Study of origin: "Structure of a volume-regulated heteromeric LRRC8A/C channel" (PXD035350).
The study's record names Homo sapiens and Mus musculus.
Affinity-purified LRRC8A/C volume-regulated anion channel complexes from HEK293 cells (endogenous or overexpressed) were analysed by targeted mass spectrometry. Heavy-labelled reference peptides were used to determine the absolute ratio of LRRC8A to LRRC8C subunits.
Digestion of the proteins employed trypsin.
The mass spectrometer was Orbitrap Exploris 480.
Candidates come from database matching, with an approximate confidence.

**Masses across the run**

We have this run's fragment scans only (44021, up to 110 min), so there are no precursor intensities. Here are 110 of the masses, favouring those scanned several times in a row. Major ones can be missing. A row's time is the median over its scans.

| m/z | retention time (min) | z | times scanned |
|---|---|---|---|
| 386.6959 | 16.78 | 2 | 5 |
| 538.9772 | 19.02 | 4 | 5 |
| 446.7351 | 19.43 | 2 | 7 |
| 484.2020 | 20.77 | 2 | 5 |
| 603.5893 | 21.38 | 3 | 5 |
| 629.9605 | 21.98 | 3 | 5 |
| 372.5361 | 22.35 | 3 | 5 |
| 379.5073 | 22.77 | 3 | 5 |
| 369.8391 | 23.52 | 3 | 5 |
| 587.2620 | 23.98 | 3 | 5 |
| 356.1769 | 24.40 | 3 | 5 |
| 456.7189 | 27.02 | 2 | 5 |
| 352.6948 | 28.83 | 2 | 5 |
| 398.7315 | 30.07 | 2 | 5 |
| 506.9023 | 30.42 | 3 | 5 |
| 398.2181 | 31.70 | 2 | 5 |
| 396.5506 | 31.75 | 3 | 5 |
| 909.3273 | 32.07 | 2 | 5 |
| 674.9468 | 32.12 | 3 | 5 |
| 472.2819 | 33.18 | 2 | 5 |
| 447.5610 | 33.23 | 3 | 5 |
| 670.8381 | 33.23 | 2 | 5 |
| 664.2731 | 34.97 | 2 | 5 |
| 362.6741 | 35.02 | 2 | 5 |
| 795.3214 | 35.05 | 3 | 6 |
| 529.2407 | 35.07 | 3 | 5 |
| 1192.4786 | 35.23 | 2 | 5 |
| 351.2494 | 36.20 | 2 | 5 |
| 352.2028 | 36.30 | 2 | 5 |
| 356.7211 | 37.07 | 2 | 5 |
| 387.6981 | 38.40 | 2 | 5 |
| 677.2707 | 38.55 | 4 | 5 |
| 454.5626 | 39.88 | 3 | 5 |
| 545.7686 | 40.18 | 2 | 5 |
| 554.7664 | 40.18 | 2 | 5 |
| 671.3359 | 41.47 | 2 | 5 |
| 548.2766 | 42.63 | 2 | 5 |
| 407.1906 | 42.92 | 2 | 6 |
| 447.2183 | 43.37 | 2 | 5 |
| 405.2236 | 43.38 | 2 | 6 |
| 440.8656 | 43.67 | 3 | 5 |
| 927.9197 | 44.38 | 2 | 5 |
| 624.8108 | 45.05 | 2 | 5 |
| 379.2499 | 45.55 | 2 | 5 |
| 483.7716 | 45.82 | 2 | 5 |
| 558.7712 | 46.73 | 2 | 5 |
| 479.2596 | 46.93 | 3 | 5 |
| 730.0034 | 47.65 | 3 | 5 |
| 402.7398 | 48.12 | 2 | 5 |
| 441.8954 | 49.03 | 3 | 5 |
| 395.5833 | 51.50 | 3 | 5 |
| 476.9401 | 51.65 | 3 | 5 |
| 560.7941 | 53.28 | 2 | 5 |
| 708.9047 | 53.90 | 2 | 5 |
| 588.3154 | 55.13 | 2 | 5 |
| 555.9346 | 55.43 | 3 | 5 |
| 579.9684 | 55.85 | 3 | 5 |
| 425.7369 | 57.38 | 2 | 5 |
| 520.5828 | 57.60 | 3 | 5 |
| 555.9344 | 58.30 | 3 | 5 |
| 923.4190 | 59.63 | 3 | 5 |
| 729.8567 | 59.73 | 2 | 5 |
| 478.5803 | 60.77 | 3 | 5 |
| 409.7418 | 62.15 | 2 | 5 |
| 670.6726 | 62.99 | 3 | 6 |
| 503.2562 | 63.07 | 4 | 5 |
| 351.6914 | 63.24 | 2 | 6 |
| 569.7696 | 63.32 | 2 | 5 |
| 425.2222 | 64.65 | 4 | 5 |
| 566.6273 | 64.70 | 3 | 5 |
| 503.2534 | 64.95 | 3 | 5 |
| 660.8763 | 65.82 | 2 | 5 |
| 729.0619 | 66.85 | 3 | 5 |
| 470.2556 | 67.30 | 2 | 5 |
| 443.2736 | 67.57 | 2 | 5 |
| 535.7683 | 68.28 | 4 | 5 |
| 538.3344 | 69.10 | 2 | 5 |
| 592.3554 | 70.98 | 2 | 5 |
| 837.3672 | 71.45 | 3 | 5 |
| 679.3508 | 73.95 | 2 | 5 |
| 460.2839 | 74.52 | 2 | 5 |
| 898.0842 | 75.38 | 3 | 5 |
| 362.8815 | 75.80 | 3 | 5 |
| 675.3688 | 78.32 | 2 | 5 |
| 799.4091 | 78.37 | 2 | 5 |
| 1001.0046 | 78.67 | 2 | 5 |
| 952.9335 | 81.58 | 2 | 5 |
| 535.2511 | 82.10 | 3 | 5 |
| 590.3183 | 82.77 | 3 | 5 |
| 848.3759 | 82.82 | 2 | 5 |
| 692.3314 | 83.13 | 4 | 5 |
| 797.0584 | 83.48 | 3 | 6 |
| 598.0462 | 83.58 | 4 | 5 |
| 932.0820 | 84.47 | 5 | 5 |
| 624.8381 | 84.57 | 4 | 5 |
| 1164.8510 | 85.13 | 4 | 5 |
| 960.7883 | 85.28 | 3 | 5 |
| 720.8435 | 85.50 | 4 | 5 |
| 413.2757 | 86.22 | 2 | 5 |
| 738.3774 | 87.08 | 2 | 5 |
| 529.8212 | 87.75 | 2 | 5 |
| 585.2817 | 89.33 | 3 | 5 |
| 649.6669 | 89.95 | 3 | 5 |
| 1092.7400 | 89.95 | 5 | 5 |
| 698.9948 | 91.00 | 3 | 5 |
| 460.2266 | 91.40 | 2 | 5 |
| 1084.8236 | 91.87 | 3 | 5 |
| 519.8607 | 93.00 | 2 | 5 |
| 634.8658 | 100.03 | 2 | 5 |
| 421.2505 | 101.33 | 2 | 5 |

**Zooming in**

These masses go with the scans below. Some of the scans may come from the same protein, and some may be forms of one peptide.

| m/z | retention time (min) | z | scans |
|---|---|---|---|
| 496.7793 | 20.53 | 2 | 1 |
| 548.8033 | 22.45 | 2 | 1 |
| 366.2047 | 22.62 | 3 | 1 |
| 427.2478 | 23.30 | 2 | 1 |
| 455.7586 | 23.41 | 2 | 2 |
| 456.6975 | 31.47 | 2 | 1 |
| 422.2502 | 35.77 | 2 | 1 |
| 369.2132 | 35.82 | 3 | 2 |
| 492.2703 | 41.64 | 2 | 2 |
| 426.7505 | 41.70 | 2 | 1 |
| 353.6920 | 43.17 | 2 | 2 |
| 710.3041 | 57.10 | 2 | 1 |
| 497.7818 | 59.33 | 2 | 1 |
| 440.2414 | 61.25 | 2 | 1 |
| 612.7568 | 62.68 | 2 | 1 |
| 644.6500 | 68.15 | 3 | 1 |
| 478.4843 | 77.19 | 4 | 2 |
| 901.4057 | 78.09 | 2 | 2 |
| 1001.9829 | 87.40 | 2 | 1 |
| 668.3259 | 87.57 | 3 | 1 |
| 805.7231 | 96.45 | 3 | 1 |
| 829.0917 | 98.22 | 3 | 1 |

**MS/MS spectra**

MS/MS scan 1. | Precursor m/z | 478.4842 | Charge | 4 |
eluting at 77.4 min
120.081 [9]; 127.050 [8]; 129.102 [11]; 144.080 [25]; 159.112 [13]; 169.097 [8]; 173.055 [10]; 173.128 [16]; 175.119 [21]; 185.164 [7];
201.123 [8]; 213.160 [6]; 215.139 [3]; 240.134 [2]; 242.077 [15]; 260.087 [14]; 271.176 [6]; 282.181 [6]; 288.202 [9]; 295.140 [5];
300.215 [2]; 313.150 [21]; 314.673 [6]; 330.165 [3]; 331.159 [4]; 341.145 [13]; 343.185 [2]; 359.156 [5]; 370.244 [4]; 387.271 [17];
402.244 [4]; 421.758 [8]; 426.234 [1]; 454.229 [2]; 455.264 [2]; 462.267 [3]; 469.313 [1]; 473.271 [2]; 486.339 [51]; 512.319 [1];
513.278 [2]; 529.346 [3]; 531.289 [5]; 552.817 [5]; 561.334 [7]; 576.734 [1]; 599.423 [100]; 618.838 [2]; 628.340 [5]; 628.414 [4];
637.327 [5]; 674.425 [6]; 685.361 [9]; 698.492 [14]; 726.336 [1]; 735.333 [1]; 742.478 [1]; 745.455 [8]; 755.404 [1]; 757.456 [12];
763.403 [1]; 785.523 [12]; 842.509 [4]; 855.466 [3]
Sequences that fit: no reliable match
Part of the spectrum fits: GDSVIVVLR (2+), giving 173.06 b2, 175.12 y1, 260.09 b3, 288.20 y2, 359.16 b4, 387.27 y3, 486.34 y4, 599.42 y5, 698.49 y6, 785.52 y7

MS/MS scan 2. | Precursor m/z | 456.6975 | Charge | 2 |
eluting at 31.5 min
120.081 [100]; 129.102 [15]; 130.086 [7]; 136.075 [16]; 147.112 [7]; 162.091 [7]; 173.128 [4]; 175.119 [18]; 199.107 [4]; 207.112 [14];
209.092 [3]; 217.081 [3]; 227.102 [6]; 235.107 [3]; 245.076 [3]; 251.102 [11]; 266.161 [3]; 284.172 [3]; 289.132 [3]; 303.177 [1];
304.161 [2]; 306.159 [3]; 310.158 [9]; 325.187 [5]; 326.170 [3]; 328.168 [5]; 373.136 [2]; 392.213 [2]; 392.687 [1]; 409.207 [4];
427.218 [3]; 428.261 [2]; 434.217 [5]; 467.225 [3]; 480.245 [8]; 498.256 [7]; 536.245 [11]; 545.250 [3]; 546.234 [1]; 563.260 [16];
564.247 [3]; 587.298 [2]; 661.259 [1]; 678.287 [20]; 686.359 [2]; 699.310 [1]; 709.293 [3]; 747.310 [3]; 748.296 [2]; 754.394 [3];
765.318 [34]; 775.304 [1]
Sequences that fit:
1. FSDEQMR	confident
Protein: Coiled-coil domain-containing protein 97 (CCDC97, Q96F63)
Fragment annotation: 175.12 y1, 306.16 y2, 434.22 y3, 563.26 y4, 678.29 y5, 765.32 y6, 235.11 b2, 289.13 y2-NH3, 545.25 y4-H2O, 546.23 y4-NH3, 661.26 y5-NH3, 747.31 y6-H2O, 748.30 y6-NH3, 207.11 a2, 217.08 int DE-CO, 245.08 int DE, 373.14 int DEQ, 120.08 imm. F

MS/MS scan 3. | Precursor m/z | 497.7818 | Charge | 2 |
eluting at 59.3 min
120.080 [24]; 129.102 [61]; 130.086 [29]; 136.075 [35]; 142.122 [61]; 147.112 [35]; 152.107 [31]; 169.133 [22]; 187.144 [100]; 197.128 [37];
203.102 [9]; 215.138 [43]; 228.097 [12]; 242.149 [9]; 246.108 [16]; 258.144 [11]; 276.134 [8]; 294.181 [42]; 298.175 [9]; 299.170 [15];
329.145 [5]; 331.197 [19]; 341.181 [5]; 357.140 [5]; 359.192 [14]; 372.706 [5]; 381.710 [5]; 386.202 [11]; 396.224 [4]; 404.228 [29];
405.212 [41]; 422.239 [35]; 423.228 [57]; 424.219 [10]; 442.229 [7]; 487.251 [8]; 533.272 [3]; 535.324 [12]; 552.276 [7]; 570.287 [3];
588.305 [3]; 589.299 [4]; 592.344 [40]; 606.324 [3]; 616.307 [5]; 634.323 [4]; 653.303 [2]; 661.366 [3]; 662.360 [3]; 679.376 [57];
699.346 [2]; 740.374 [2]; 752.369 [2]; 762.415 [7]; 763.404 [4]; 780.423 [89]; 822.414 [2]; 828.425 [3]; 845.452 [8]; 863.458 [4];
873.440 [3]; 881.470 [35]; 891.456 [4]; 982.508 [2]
Sequences that fit:
1. LTTSGIQFK	confident
Protein: CCR4-NOT transcription complex subunit 7 (CNOT7, Q9UIV1)
Fragment annotation: 147.11 y1, 294.18 y2, 422.24 y3, 535.32 y4, 592.34 y5, 679.38 y6, 780.42 y7, 881.47 y8, 215.14 b2, 129.10 y1-H2O, 130.09 y1-NH3, 404.23 y3-H2O, 405.21 y3-NH3, 661.37 y6-H2O, 762.42 y7-H2O, 763.40 y7-NH3, 381.71 y7-H2O(2+), 863.46 y8-H2O, 197.13 b2-H2O, 298.18 b3-H2O, 442.23 b5-H2O, 187.14 a2, 203.10 int TT, 228.10 int TSG-H2O, 242.15 int IQ, 246.11 int TSG, 258.14 int SGI, 276.13 int QF, 299.17 int GIQ, 359.19 int TSGI, 386.20 int SGIQ, 120.08 imm. F

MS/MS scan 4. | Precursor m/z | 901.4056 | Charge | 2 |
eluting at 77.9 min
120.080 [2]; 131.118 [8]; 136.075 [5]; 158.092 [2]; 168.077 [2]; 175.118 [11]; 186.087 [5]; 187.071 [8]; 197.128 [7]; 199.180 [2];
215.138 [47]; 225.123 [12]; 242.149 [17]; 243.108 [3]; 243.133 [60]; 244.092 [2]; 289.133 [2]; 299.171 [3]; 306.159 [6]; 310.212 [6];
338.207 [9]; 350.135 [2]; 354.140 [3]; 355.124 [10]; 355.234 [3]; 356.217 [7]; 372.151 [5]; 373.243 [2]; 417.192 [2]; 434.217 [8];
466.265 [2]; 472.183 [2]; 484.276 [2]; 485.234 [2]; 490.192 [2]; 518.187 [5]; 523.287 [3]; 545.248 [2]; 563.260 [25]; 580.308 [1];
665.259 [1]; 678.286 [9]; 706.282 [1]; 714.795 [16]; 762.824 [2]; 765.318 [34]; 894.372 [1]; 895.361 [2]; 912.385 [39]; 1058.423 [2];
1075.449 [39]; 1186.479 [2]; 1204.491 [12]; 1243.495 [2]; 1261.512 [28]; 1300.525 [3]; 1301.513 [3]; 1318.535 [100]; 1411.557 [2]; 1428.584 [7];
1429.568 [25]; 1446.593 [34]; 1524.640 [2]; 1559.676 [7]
Relative to scan 2, this peptide measures about 889.42 Da heavier. Recurring here: scan 2's y1, y2, y3, y4, y5 and y6.
Sequences that fit:
1. ELIQGGEYFSDEQMR	confident
Protein: Coiled-coil domain-containing protein 97 (CCDC97, Q96F63)
Fragment annotation: 175.12 y1, 306.16 y2, 434.22 y3, 563.26 y4, 678.29 y5, 765.32 y6, 912.39 y7, 1075.45 y8, 1204.49 y9, 1261.51 y10, 1318.54 y11, 1446.59 y12, 1559.68 y13, 243.13 b2, 356.22 b3, 484.28 b4, 158.09 y1-NH3, 289.13 y2-NH3, 417.19 y3-NH3, 545.25 y4-H2O, 894.37 y7-H2O, 895.36 y7-NH3, 1058.42 y8-NH3, 1186.48 y9-H2O, 1243.50 y10-H2O, 1300.53 y11-H2O, 1301.51 y11-NH3, 1428.58 y12-H2O, 1429.57 y12-NH3, 714.80 y12-H2O(2+), 225.12 b2-H2O, 338.21 b3-H2O, 466.27 b4-H2O, 523.29 b5-H2O, 580.31 b6-H2O, 215.14 a2, 186.09 int QG, 187.07 int GE, 242.15 int IQ, 243.11 int QGG, 244.09 int GGE, 299.17 int IQG, 350.14 int GEY, 355.23 int LIQ, 372.15 int QGGE, 120.08 imm. F, 136.08 imm. Y

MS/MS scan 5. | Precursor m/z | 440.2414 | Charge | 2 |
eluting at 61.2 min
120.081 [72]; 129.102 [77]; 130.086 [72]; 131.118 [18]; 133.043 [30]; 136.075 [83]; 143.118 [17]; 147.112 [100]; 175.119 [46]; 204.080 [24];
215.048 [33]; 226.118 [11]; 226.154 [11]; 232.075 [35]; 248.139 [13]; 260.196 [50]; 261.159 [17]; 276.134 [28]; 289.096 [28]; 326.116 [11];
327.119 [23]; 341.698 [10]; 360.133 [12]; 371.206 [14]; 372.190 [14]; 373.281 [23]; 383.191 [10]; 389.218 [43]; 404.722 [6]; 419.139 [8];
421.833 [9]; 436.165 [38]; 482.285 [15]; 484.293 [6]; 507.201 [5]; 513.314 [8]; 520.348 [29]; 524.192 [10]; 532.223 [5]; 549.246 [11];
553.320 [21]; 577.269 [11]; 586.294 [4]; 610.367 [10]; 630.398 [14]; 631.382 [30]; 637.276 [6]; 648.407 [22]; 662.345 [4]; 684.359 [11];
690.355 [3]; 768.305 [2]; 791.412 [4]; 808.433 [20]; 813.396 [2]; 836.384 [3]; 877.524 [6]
Sequences that fit:
1. AC(+57.02)QFLIK	confident
Protein: General transcription and DNA repair factor IIH helicase/translocase subunit XPB (ERCC3, P19447)
Fragment annotation: 147.11 y1, 260.20 y2, 373.28 y3, 520.35 y4, 648.41 y5, 808.43 y6, 404.72 y6(2+), 232.08 b2, 360.13 b3, 507.20 b4, 129.10 y1-H2O, 130.09 y1-NH3, 631.38 y5-NH3, 791.41 y6-NH3, 204.08 a2, 248.14 int QF-CO, 261.16 int FL, 276.13 int QF, 289.10 int C(+57.02)Q, 389.22 int QFL, 436.17 int C(+57.02)QF, 549.25 int C(+57.02)QFL, 120.08 imm. F, 133.04 imm. C(cam)

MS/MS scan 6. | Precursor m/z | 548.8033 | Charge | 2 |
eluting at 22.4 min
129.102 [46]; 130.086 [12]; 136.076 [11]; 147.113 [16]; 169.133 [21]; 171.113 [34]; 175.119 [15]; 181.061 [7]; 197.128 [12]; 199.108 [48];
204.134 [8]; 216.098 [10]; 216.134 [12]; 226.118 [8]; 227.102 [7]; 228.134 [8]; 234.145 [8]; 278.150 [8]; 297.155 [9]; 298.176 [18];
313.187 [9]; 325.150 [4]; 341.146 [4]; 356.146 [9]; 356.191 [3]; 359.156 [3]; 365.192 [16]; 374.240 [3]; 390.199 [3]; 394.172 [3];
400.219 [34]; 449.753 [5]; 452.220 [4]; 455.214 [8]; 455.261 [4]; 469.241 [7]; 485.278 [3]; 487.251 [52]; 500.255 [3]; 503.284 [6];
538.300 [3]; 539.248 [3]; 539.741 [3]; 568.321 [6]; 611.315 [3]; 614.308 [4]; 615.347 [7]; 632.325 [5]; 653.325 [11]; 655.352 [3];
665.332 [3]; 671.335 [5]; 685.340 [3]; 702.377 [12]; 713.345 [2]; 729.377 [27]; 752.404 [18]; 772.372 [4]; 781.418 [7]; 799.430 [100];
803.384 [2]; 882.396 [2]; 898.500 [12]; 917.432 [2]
Sequences that fit:
1. TPVPSKPQDK	confident
Protein: Coiled-coil domain-containing protein 97 (CCDC97, Q96F63)
Fragment annotation: 147.11 y1, 390.20 y3, 487.25 y4, 615.35 y5, 702.38 y6, 799.43 y7, 400.22 y7(2+), 898.50 y8, 449.75 y8(2+), 199.11 b2, 298.18 b3, 129.10 y1-H2O, 130.09 y1-NH3, 469.24 y4-H2O, 781.42 y7-H2O, 171.11 a2, 169.13 int PV-CO, 197.13 int PV, 226.12 int PQ, 313.19 int PSK, 341.15 int PQD, 538.30 int PSKPQ, 653.33 int PSKPQD
Probable second peptide in the scan: SKAPASSSSNPEEVQK (3+), giving 216.13 b2, 374.24 y3, 455.26 b5, 503.28 y4, 632.33 y5, 729.38 y6, 803.38 b9, 917.43 b10

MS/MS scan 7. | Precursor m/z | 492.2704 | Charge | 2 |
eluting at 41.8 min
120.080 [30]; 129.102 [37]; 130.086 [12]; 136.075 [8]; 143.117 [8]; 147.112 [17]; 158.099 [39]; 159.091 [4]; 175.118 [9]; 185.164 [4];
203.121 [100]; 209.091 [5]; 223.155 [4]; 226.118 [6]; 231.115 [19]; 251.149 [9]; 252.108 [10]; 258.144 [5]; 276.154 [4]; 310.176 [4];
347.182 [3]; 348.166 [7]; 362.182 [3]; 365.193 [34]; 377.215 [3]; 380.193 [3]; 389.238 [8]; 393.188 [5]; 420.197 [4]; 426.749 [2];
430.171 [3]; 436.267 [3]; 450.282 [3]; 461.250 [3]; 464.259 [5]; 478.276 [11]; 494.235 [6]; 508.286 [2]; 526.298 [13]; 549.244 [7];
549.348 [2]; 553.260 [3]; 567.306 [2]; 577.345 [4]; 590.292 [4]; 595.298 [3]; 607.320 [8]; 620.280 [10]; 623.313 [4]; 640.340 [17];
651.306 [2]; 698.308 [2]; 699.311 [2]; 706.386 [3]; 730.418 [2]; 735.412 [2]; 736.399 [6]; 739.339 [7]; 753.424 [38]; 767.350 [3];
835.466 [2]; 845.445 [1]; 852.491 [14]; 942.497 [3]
Sequences that fit:
1. MVINHLEK	confident
Protein: T-complex protein 1 subunit theta (CCT8, P50990)
Fragment annotation: 147.11 y1, 276.15 y2, 389.24 y3, 526.30 y4, 640.34 y5, 753.42 y6, 377.22 y6(2+), 852.49 y7, 426.75 y7(2+), 231.12 b2, 595.30 b5, 129.10 y1-H2O, 130.09 y1-NH3, 258.14 y2-H2O, 508.29 y4-H2O, 623.31 y5-NH3, 735.41 y6-H2O, 736.40 y6-NH3, 835.47 y7-NH3, 203.12 a2, 567.31 a5, 223.16 int HL-CO, 251.15 int HL, 252.11 int NH, 362.18 int HLE-H2O, 365.19 int INH, 380.19 int HLE, 464.26 int VINH, 478.28 int INHL, 494.24 int NHLE

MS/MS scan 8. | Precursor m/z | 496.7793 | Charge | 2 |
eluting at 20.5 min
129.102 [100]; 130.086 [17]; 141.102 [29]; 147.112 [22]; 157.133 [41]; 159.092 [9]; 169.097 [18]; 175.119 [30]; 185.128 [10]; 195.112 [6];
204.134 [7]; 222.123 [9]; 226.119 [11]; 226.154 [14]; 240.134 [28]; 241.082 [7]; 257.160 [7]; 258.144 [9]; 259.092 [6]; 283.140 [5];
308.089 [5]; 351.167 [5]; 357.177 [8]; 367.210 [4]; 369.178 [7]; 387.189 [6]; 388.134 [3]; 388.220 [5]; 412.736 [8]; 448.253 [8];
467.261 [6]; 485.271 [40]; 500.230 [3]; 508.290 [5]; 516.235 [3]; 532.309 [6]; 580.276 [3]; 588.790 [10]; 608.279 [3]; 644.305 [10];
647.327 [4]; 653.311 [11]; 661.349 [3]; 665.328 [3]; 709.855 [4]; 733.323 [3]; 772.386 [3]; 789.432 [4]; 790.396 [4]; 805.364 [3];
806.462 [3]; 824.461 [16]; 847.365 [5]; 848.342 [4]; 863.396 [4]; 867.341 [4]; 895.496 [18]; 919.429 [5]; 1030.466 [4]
Sequences that fit:
1. PAGGPKPPSGK	confident
Protein: T-complex protein 1 subunit theta (CCT8, P50990)
Fragment annotation: 147.11 y1, 204.13 y2, 388.22 y4, 485.27 y5, 824.46 y9, 412.74 y9(2+), 895.50 y10, 448.25 y10(2+), 169.10 b2, 226.12 b3, 283.14 b4, 508.29 b6, 789.43 b9, 129.10 y1-H2O, 130.09 y1-NH3, 467.26 y5-H2O, 806.46 y9-H2O, 141.10 a2

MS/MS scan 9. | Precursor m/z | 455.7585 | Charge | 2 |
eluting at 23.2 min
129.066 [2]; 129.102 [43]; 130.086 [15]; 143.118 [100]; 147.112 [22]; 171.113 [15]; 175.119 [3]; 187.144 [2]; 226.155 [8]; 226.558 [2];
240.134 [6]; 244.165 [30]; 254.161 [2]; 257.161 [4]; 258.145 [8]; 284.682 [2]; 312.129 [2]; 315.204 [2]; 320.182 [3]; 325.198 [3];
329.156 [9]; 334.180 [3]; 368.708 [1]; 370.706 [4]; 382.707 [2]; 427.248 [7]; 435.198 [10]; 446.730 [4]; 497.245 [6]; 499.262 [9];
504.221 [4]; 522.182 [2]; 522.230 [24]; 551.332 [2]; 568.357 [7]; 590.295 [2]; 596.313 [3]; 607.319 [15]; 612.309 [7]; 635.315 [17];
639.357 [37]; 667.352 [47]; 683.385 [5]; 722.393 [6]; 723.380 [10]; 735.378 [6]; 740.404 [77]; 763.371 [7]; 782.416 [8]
Sequences that fit:
1. GLGDRPAPK	confident
Protein: ATPase family AAA domain-containing protein 3A (ATAD3A, Q9NVI7) (or a close relative)
Fragment annotation: 147.11 y1, 244.17 y2, 315.20 y3, 568.36 y5, 284.68 y5(2+), 683.39 y6, 740.40 y7, 370.71 y7(2+), 427.25 y8(2+), 171.11 b2, 499.26 b5, 596.31 b6, 667.35 b7, 334.18 b7(2+), 382.71 b8(2+), 129.10 y1-H2O, 130.09 y1-NH3, 226.16 y2-H2O, 551.33 y5-NH3, 722.39 y7-H2O, 723.38 y7-NH3, 143.12 a2, 639.36 a7, 254.16 int RP, 325.20 int RPA, 329.16 int GDR
Probable second peptide in the scan: RYDSLQK (2+), giving 435.20 b3, 522.23 b4, 635.32 b5, 763.37 b6

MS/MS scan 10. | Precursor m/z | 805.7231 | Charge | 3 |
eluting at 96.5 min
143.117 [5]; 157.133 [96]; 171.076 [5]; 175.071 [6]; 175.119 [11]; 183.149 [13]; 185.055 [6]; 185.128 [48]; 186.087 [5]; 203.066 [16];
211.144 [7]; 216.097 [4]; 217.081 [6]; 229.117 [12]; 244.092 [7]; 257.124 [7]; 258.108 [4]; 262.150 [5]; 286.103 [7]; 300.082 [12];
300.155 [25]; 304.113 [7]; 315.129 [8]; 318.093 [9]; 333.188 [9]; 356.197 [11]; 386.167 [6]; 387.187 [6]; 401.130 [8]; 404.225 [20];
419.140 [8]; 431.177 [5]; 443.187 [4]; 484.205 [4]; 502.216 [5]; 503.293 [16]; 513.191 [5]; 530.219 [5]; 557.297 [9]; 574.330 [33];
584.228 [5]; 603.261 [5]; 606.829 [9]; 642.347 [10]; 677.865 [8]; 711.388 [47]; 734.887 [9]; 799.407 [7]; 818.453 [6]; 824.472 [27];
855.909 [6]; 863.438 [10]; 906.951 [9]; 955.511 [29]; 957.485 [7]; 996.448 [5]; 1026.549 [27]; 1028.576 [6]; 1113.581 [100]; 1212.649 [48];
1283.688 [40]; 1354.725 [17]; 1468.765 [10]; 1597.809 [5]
Sequences that fit:
1. ALDSDTSGAENAAVSAMLHAVAASR	confident
Protein: Coiled-coil domain-containing protein 97 (CCDC97, Q96F63)
Fragment annotation: 175.12 y1, 262.15 y2, 333.19 y3, 404.23 y4, 503.29 y5, 574.33 y6, 711.39 y7, 356.20 y7(2+), 824.47 y8, 955.51 y9, 1026.55 y10, 1113.58 y11, 557.30 y11(2+), 1212.65 y12, 606.83 y12(2+), 1283.69 y13, 642.35 y13(2+), 1354.73 y14, 677.87 y14(2+), 1468.77 y15, 734.89 y15(2+), 1597.81 y16, 799.41 y16(2+), 863.44 y18(2+), 906.95 y19(2+), 957.49 y20(2+), 185.13 b2, 300.16 b3, 387.19 b4, 502.22 b5, 603.26 b6, 484.21 b5-H2O, 157.13 a2, 175.07 int DS-CO, 185.06 int DS-H2O, 186.09 int NA, 203.07 int DS, 216.10 int SGA, 217.08 int DT, 229.12 int LD, 244.09 int EN, 257.12 int NAA, 258.11 int GAE, 286.10 int SDT-H2O, 300.08 int DSD-H2O, 304.11 int SDT, 315.13 int AEN, 318.09 int DSD, 386.17 int AENA, 419.14 int DSDT, 431.18 int LDSD

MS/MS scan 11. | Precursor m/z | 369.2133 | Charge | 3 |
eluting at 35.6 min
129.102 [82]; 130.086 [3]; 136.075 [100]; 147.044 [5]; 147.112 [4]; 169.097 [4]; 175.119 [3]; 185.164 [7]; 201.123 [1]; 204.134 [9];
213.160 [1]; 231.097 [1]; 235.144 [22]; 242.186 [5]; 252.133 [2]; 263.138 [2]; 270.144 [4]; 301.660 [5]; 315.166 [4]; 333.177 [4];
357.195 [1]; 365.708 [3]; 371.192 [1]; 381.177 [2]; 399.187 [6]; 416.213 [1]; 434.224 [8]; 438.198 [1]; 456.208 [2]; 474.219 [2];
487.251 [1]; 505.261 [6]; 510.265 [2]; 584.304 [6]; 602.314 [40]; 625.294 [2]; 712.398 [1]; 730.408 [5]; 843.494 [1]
Sequences that fit:
1. YVLKPATEGK	confident
Protein: ATPase family AAA domain-containing protein 3A (ATAD3A, Q9NVI7) (or a close relative)
Fragment annotation: 147.11 y1, 204.13 y2, 333.18 y3, 434.22 y4, 505.26 y5, 602.31 y6, 301.66 y6(2+), 730.41 y7, 365.71 y7(2+), 843.49 y8, 263.14 b2, 129.10 y1-H2O, 130.09 y1-NH3, 315.17 y3-H2O, 416.21 y4-H2O, 487.25 y5-H2O, 584.30 y6-H2O, 712.40 y7-H2O, 357.20 y7-NH3(2+), 235.14 a2, 169.10 int PA, 185.16 int VL-CO, 213.16 int VL, 231.10 int TE, 242.19 int LK, 252.13 int PAT-H2O, 270.14 int PAT, 399.19 int PATE, 456.21 int PATEG, 136.08 imm. Y

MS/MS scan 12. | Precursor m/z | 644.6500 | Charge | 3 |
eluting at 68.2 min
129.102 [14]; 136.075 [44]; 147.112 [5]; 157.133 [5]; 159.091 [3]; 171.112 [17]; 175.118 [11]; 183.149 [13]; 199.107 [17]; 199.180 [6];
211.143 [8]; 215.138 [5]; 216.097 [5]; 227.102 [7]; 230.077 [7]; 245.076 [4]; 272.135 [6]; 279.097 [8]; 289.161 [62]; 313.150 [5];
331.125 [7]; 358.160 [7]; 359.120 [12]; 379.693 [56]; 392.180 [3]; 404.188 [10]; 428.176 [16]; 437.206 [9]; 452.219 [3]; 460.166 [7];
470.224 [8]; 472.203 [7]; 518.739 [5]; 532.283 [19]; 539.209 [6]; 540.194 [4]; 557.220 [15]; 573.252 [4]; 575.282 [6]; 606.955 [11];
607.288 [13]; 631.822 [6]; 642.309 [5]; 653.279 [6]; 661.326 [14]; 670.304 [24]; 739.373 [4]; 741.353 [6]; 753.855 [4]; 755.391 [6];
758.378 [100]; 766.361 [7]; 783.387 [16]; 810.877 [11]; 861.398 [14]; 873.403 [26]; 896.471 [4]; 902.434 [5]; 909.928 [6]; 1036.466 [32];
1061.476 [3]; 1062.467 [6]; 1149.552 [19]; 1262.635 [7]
Sequences that fit:
1. IPTNDELLYDPEKDNR	confident
Protein: E2F-associated phosphoprotein (EAPP, Q56P03)
Fragment annotation: 175.12 y1, 289.16 y2, 404.19 y3, 532.28 y4, 661.33 y5, 758.38 y6, 379.69 y6(2+), 873.40 y7, 437.21 y7(2+), 1036.47 y8, 518.74 y8(2+), 1149.55 y9, 575.28 y9(2+), 1262.64 y10, 631.82 y10(2+), 753.86 y12(2+), 810.88 y13(2+), 861.40 y14(2+), 909.93 y15(2+), 606.96 y15(3+), 211.14 b2, 670.30 b6, 783.39 b7, 896.47 b8, 272.14 y2-NH3, 741.35 y6-NH3, 653.28 b6-NH3, 766.36 b7-NH3, 183.15 a2, 642.31 a6, 755.39 a7, 171.11 int PT-CO, 199.11 int PT, 216.10 int TN, 227.10 int PE, 230.08 int ND, 245.08 int DE, 279.10 int YD, 313.15 int PTN, 331.13 int TND, 358.16 int DEL, 359.12 int NDE, 392.18 int LYD, 428.18 int PTND, 460.17 int TNDE, 470.22 int DPEK, 472.20 int NDEL, 557.22 int PTNDE, 136.08 imm. Y, 607.29 y15(3+) iso1

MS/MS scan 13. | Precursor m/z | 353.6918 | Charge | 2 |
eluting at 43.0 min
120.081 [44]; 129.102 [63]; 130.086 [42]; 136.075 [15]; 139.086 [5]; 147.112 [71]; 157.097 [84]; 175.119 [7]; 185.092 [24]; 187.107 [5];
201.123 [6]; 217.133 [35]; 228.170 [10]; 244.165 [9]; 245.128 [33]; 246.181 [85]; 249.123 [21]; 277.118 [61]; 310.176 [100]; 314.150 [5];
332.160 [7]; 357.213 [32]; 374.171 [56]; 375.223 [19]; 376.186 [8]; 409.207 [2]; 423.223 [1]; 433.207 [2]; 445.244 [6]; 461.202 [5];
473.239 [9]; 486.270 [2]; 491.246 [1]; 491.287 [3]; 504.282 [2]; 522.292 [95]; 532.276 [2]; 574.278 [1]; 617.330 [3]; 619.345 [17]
Sequences that fit:
1. SPFTVGV	confident
Protein: Filamin-B (FLNB, O75369)
Fragment annotation: 375.22 y4, 522.29 y5, 619.35 y6, 185.09 b2, 332.16 b3, 433.21 b4, 532.28 b5, 357.21 y4-H2O, 504.28 y5-H2O, 314.15 b3-H2O, 157.10 a2, 445.24 int PFTV, 120.08 imm. F

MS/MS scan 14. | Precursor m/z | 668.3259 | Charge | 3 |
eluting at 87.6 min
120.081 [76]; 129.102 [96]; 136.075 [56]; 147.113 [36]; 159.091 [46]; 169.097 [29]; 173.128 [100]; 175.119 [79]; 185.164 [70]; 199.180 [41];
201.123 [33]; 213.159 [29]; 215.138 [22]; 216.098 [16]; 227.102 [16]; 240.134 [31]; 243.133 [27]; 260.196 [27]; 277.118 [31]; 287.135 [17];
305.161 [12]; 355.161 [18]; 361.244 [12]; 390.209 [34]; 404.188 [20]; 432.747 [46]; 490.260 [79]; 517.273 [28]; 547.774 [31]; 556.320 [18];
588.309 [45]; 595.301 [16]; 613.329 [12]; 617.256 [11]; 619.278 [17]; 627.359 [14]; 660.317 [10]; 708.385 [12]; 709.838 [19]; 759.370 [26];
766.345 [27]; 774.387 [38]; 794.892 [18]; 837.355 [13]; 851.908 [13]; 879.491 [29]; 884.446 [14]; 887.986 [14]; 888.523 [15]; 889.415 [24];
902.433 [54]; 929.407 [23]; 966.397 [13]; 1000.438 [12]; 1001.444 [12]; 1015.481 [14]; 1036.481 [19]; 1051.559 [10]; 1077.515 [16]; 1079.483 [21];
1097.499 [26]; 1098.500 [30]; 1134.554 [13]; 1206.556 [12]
Sequences that fit:
1. VLASNQPEQFDWAINDR	confident
Protein: ATPase family AAA domain-containing protein 3A (ATAD3A, Q9NVI7)
Fragment annotation: 175.12 y1, 404.19 y3, 517.27 y4, 588.31 y5, 774.39 y6, 889.42 y7, 1036.48 y8, 213.16 b2, 613.33 b6, 185.16 a2, 355.16 int QPE, 617.26 int PEQFD, 120.08 imm. F, 159.09 imm. W

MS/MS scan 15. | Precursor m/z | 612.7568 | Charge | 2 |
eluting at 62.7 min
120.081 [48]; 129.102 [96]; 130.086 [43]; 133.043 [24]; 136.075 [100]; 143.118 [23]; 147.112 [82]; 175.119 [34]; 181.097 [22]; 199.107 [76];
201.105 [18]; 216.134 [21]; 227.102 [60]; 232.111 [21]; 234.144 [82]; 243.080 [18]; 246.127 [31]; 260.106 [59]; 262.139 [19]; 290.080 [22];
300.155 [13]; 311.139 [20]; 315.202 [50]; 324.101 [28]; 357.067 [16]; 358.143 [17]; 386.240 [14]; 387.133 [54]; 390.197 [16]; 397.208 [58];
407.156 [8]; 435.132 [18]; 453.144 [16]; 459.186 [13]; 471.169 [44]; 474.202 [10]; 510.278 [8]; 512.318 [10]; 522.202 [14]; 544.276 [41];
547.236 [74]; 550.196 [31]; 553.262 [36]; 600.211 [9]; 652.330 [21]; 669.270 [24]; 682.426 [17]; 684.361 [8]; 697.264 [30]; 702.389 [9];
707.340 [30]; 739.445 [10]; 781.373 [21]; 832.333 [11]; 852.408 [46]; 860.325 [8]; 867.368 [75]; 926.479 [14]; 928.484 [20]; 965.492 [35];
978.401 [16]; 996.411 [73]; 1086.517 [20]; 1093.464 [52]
Sequences that fit:
1. MPEC(+57.02)YFYSK	confident
Protein: Cleavage and polyadenylation specificity factor subunit 4 (CPSF4, O95639) (or a close relative)
Fragment annotation: 147.11 y1, 234.14 y2, 397.21 y3, 544.28 y4, 707.34 y5, 867.37 y6, 996.41 y7, 1093.46 y8, 547.24 y8(2+), 358.14 b3, 129.10 y1-H2O, 130.09 y1-NH3, 216.13 y2-H2O, 978.40 y7-H2O, 201.11 a2, 199.11 int PE-CO, 227.10 int PE, 290.08 int EC(+57.02), 311.14 int YF, 324.10 int C(+57.02)Y, 387.13 int PEC(+57.02), 435.13 int EC(+57.02)Y-H2O, 453.14 int EC(+57.02)Y, 471.17 int C(+57.02)YF, 474.20 int YFY, 550.20 int PEC(+57.02)Y, 600.21 int EC(+57.02)YF, 697.26 int PEC(+57.02)YF, 860.33 int PEC(+57.02)YFY, 120.08 imm. F, 133.04 imm. C(cam), 136.08 imm. Y

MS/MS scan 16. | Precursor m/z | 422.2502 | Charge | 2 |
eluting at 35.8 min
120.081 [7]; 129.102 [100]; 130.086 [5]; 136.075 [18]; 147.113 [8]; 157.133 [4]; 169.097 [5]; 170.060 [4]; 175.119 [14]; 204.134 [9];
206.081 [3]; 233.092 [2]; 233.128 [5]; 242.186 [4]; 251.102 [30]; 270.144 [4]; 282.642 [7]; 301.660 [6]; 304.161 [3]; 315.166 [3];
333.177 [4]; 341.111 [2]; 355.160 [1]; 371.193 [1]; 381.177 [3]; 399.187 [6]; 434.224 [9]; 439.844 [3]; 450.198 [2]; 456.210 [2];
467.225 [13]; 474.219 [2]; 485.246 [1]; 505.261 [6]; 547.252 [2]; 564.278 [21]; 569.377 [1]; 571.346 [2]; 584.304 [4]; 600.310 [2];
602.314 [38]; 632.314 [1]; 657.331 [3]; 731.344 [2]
Relative to scan 11, the neutral mass is about 262.13 Da lighter. Shared peaks include scan 11's y1, y2, y3, y4, y5, y6 and y6(2+).
Sequences that fit:
1. LKPATEGK	confident
Protein: ATPase family AAA domain-containing protein 3A (ATAD3A, Q9NVI7) (or a close relative)
Fragment annotation: 147.11 y1, 204.13 y2, 333.18 y3, 434.22 y4, 505.26 y5, 602.31 y6, 301.66 y6(2+), 242.19 b2, 129.10 y1-H2O, 130.09 y1-NH3, 315.17 y3-H2O, 584.30 y6-H2O, 270.14 int PAT, 399.19 int PATE, 456.21 int PATEG

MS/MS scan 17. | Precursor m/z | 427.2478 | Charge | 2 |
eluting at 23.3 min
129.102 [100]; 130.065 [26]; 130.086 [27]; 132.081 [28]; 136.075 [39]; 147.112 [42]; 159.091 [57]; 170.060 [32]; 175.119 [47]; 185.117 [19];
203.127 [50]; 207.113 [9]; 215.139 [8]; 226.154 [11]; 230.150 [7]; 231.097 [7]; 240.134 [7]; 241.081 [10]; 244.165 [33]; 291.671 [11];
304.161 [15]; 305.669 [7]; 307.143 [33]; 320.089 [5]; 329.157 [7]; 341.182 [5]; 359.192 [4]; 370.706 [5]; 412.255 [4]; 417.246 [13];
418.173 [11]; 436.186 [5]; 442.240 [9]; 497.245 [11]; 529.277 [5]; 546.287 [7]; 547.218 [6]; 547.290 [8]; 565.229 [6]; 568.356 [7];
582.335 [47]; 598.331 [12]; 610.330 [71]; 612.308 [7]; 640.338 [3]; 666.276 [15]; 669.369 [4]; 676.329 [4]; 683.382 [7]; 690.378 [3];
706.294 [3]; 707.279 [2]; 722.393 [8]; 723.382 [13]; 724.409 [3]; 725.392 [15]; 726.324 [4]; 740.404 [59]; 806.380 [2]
Against scan 9, the neutral mass is about 57.02 Da lighter. The peaks in common include that scan's y1, y2, y5, y6, y7 and y7(2+). Moved by the same mass, divided by the ion's charge: that scan's b5 to 442.24 (b4 here), b7 to 610.33 (b6 here), b7(2+) to 305.67 (b6(2+) here).
Sequences that fit:
1. LGDRPAPK	confident
Protein: ATPase family AAA domain-containing protein 3A (ATAD3A, Q9NVI7) (or a close relative)
Fragment annotation: 147.11 y1, 244.17 y2, 412.26 y4, 568.36 y5, 683.38 y6, 740.40 y7, 370.71 y7(2+), 442.24 b4, 610.33 b6, 305.67 b6(2+), 129.10 y1-H2O, 130.09 y1-NH3, 226.15 y2-H2O, 722.39 y7-H2O, 723.38 y7-NH3, 582.34 a6, 329.16 int GDR

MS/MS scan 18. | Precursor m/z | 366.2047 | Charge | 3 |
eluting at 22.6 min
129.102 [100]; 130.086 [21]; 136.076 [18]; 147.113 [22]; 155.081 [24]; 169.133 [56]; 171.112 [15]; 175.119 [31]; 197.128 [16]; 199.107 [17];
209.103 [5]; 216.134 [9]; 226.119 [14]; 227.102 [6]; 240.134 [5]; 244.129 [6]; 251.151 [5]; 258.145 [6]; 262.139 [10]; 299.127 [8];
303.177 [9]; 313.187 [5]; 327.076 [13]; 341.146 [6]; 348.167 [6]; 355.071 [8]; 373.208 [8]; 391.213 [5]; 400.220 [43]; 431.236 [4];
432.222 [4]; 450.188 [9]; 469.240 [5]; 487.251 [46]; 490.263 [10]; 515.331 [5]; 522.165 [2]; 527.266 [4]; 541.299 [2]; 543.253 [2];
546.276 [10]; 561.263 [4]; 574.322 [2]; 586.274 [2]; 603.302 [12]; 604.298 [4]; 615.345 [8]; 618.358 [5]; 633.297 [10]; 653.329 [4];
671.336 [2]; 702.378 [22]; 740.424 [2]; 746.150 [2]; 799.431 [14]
The same neutral mass as scan 6, at another charge and at about the same time. Recurring here: scan 6's b2, y1, y4, y5, y6, y7 and y7(2+).
Sequences that fit:
1. TPVPSKPQDK	confident
Protein: Coiled-coil domain-containing protein 97 (CCDC97, Q96F63)
Fragment annotation: 147.11 y1, 262.14 y2, 487.25 y4, 244.13 y4(2+), 615.35 y5, 702.38 y6, 799.43 y7, 400.22 y7(2+), 199.11 b2, 129.10 y1-H2O, 130.09 y1-NH3, 469.24 y4-H2O, 391.21 y7-H2O(2+), 171.11 a2, 313.19 int PSK, 341.15 int PQD, 653.33 int PSKPQD

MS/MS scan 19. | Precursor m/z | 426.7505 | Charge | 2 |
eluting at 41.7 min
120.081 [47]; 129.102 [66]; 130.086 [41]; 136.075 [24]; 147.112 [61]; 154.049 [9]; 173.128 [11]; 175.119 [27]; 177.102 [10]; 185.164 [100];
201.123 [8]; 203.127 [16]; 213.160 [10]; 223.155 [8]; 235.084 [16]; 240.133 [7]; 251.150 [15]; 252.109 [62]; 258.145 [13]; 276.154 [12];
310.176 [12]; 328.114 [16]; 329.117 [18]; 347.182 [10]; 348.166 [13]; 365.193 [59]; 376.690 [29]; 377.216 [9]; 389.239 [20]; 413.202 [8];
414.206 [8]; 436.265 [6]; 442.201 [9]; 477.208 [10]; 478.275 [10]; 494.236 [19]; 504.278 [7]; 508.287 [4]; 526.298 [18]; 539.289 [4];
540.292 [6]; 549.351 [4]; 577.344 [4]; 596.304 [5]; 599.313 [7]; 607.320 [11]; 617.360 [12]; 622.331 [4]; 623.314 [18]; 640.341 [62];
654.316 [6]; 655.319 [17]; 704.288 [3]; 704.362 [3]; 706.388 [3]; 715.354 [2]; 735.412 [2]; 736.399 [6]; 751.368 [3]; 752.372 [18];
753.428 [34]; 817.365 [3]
Compared with scan 7, this peptide measures about 131.04 Da lighter. Shared peaks include that scan's y1, y2, y3, y4, y5, y6 and y6(2+).
Sequences that fit:
1. VINHLEK	confident
Protein: T-complex protein 1 subunit theta (CCT8, P50990)
Fragment annotation: 147.11 y1, 276.15 y2, 389.24 y3, 526.30 y4, 640.34 y5, 753.43 y6, 377.22 y6(2+), 213.16 b2, 577.34 b5, 706.39 b6, 129.10 y1-H2O, 130.09 y1-NH3, 258.15 y2-H2O, 508.29 y4-H2O, 622.33 y5-H2O, 623.31 y5-NH3, 735.41 y6-H2O, 736.40 y6-NH3, 310.18 b3-NH3, 185.16 a2, 549.35 a5, 365.19 int INH, 478.28 int INHL, 494.24 int NHLE

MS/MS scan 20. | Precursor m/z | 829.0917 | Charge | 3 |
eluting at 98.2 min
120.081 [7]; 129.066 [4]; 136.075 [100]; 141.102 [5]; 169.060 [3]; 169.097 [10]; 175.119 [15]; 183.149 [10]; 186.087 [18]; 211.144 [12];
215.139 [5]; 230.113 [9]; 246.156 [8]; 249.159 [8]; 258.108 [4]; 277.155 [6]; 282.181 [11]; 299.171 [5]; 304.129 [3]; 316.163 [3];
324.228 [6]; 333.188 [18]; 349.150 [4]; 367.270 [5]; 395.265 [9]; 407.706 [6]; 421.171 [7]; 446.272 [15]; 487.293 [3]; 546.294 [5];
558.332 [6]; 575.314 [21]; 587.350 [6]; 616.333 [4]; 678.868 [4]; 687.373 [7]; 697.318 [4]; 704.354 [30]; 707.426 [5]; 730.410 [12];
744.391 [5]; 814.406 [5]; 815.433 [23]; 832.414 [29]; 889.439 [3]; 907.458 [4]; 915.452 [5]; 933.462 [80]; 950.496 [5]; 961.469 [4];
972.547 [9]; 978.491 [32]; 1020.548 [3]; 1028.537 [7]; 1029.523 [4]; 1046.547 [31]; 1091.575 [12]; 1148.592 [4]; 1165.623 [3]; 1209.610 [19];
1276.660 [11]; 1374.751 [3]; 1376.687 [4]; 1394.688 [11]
Sequences that fit:
1. APLLYEQYIGQYLTQEELSAR	confident
Protein: Coiled-coil domain-containing protein 97 (CCDC97, Q96F63)
Fragment annotation: 175.12 y1, 246.16 y2, 333.19 y3, 446.27 y4, 575.31 y5, 704.35 y6, 832.41 y7, 933.46 y8, 1046.55 y9, 1209.61 y10, 1394.69 y12, 169.10 b2, 282.18 b3, 395.27 b4, 558.33 b5, 687.37 b6, 815.43 b7, 978.49 b8, 1091.58 b9, 1148.59 b10, 1276.66 b11, 316.16 y3-NH3, 814.41 y7-H2O, 407.71 y7-H2O(2+), 915.45 y8-H2O, 1028.54 y9-H2O, 1029.52 y9-NH3, 1376.69 y12-H2O, 961.47 b8-NH3, 141.10 a2, 367.27 a4, 950.50 a8, 183.15 int PL-CO, 186.09 int GQ, 211.14 int PL, 215.14 int LT, 230.11 int TQ, 249.16 int LY-CO, 258.11 int EQ, 277.16 int LY, 299.17 int IGQ, 324.23 int PLL, 349.15 int GQY, 421.17 int YEQ, 487.29 int PLLY, 616.33 int PLLYE, 744.39 int PLLYEQ, 136.08 imm. Y

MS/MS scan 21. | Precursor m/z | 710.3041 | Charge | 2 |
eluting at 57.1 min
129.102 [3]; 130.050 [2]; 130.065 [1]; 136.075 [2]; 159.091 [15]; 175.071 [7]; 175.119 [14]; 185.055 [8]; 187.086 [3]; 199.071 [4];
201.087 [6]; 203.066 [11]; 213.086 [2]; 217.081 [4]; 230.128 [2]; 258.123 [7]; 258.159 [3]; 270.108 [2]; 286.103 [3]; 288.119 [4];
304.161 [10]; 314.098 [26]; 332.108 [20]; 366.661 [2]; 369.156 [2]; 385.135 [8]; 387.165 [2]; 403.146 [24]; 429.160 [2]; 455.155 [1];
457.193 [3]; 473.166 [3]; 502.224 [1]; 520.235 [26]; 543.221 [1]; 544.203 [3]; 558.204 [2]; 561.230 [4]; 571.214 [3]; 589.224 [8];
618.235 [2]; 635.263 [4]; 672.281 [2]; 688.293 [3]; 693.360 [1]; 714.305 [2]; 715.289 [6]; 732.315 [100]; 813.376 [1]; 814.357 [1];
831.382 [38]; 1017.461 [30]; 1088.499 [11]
Sequences that fit:
1. DSEAWVPDSEER	confident
Protein: Coiled-coil domain-containing protein 97 (CCDC97, Q96F63)
Fragment annotation: 175.12 y1, 304.16 y2, 520.24 y4, 635.26 y5, 732.32 y6, 366.66 y6(2+), 831.38 y7, 1017.46 y8, 1088.50 y9, 203.07 b2, 332.11 b3, 403.15 b4, 589.22 b5, 688.29 b6, 502.22 y4-H2O, 618.24 y5-NH3, 714.31 y6-H2O, 715.29 y6-NH3, 813.38 y7-H2O, 814.36 y7-NH3, 185.06 b2-H2O, 314.10 b3-H2O, 385.14 b4-H2O, 571.21 b5-H2O, 175.07 a2, 561.23 a5, 199.07 int SE-H2O, 201.09 int EA, 213.09 int PD, 217.08 int SE, 230.13 int AW-CO, 258.12 int AW, 270.11 int SEA-H2O, 288.12 int SEA, 369.16 int EAW-H2O, 387.17 int EAW, 429.16 int PDSE, 558.20 int PDSEE, 159.09 imm. W

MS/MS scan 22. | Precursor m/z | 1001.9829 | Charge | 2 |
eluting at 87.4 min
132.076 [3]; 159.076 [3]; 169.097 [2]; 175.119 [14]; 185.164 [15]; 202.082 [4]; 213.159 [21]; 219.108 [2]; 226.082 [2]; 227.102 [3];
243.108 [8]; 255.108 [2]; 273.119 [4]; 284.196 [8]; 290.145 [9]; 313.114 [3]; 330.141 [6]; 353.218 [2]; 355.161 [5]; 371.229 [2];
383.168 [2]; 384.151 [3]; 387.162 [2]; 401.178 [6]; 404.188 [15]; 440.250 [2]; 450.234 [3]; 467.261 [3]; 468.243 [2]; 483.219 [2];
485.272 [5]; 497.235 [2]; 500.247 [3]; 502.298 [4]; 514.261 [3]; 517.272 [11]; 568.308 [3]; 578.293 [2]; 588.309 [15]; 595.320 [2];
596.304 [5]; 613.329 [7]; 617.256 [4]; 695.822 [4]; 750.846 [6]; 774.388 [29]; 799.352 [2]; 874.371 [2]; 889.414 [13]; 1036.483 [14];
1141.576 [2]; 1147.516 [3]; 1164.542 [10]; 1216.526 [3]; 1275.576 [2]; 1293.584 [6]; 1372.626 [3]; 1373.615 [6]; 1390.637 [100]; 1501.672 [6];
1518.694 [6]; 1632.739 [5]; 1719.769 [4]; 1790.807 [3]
The same neutral mass as scan 14, at another charge and at about the same time. Recurring here: that scan's b6, y1, y3, y4, y5, y6, y7 and y8.
Sequences that fit:
1. VLASNQPEQFDWAINDR	confident
Protein: ATPase family AAA domain-containing protein 3A (ATAD3A, Q9NVI7)
Fragment annotation: 175.12 y1, 290.15 y2, 404.19 y3, 517.27 y4, 588.31 y5, 774.39 y6, 889.41 y7, 1036.48 y8, 1164.54 y9, 1293.58 y10, 1390.64 y11, 695.82 y11(2+), 1518.69 y12, 1632.74 y13, 1719.77 y14, 1790.81 y15, 213.16 b2, 284.20 b3, 371.23 b4, 485.27 b5, 613.33 b6, 273.12 y2-NH3, 387.16 y3-NH3, 500.25 y4-NH3, 1147.52 y9-NH3, 1275.58 y10-H2O, 1372.63 y11-H2O, 1373.62 y11-NH3, 1501.67 y12-NH3, 750.85 y12-H2O(2+), 353.22 b4-H2O, 467.26 b5-H2O, 468.24 b5-NH3, 595.32 b6-H2O, 596.30 b6-NH3, 185.16 a2, 159.08 int AS, 202.08 int SN, 227.10 int PE, 243.11 int NQ, 330.14 int SNQ, 355.16 int QPE, 401.18 int ASNQ, 483.22 int QPEQ, 617.26 int PEQFD

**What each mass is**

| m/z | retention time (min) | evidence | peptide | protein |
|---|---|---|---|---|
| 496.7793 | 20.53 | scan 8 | PAGGPKPPSGK | CCT8 |
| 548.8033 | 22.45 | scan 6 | TPVPSKPQDK | CCDC97 |
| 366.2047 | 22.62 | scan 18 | TPVPSKPQDK | CCDC97 |
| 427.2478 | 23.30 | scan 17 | LGDRPAPK | ATAD3A (or a close relative) |
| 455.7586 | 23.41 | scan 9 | GLGDRPAPK | ATAD3A (or a close relative) |
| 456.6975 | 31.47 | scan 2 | FSDEQMR | CCDC97 |
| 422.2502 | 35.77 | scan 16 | LKPATEGK | ATAD3A (or a close relative) |
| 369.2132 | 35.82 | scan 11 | YVLKPATEGK | ATAD3A (or a close relative) |
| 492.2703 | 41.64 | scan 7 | MVINHLEK | CCT8 |
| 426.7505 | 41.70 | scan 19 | VINHLEK | CCT8 |
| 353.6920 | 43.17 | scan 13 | SPFTVGV | FLNB |
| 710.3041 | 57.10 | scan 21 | DSEAWVPDSEER | CCDC97 |
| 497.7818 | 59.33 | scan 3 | LTTSGIQFK | CNOT7 |
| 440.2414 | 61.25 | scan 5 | AC(+57.02)QFLIK | ERCC3 |
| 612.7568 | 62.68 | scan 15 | MPEC(+57.02)YFYSK | CPSF4 (or a close relative) |
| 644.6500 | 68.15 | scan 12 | IPTNDELLYDPEKDNR | EAPP |
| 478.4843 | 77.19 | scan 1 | no label | - |
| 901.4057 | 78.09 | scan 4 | ELIQGGEYFSDEQMR | CCDC97 |
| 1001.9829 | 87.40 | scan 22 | VLASNQPEQFDWAINDR | ATAD3A |
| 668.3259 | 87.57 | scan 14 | VLASNQPEQFDWAINDR | ATAD3A |
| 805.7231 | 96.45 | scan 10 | ALDSDTSGAENAAVSAMLHAVAASR | CCDC97 |
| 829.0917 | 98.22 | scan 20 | APLLYEQYIGQYLTQEELSAR | CCDC97 |

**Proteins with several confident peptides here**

- Scans 2, 4, 6, 10, 18, 20 and 21: 6 peptides of Coiled-coil domain-containing protein 97 (CCDC97, Q96F63). These scans cover residues 31-40, 50-74, 164-178, 181-201 and 267-278 of its 343 residues.
- Scans 7, 8 and 19: 3 peptides of T-complex protein 1 subunit theta (CCT8, P50990). These scans cover residues 55-62 and 529-539 of its 548 residues.
- Scans 9, 11, 14, 16, 17 and 22: 5 peptides of ATPase family AAA domain-containing protein 3A (ATAD3A, Q9NVI7). These scans cover residues 36-44, 450-466 and 492-501 of its 586 residues. 4 of the peptides could also come from a close relative.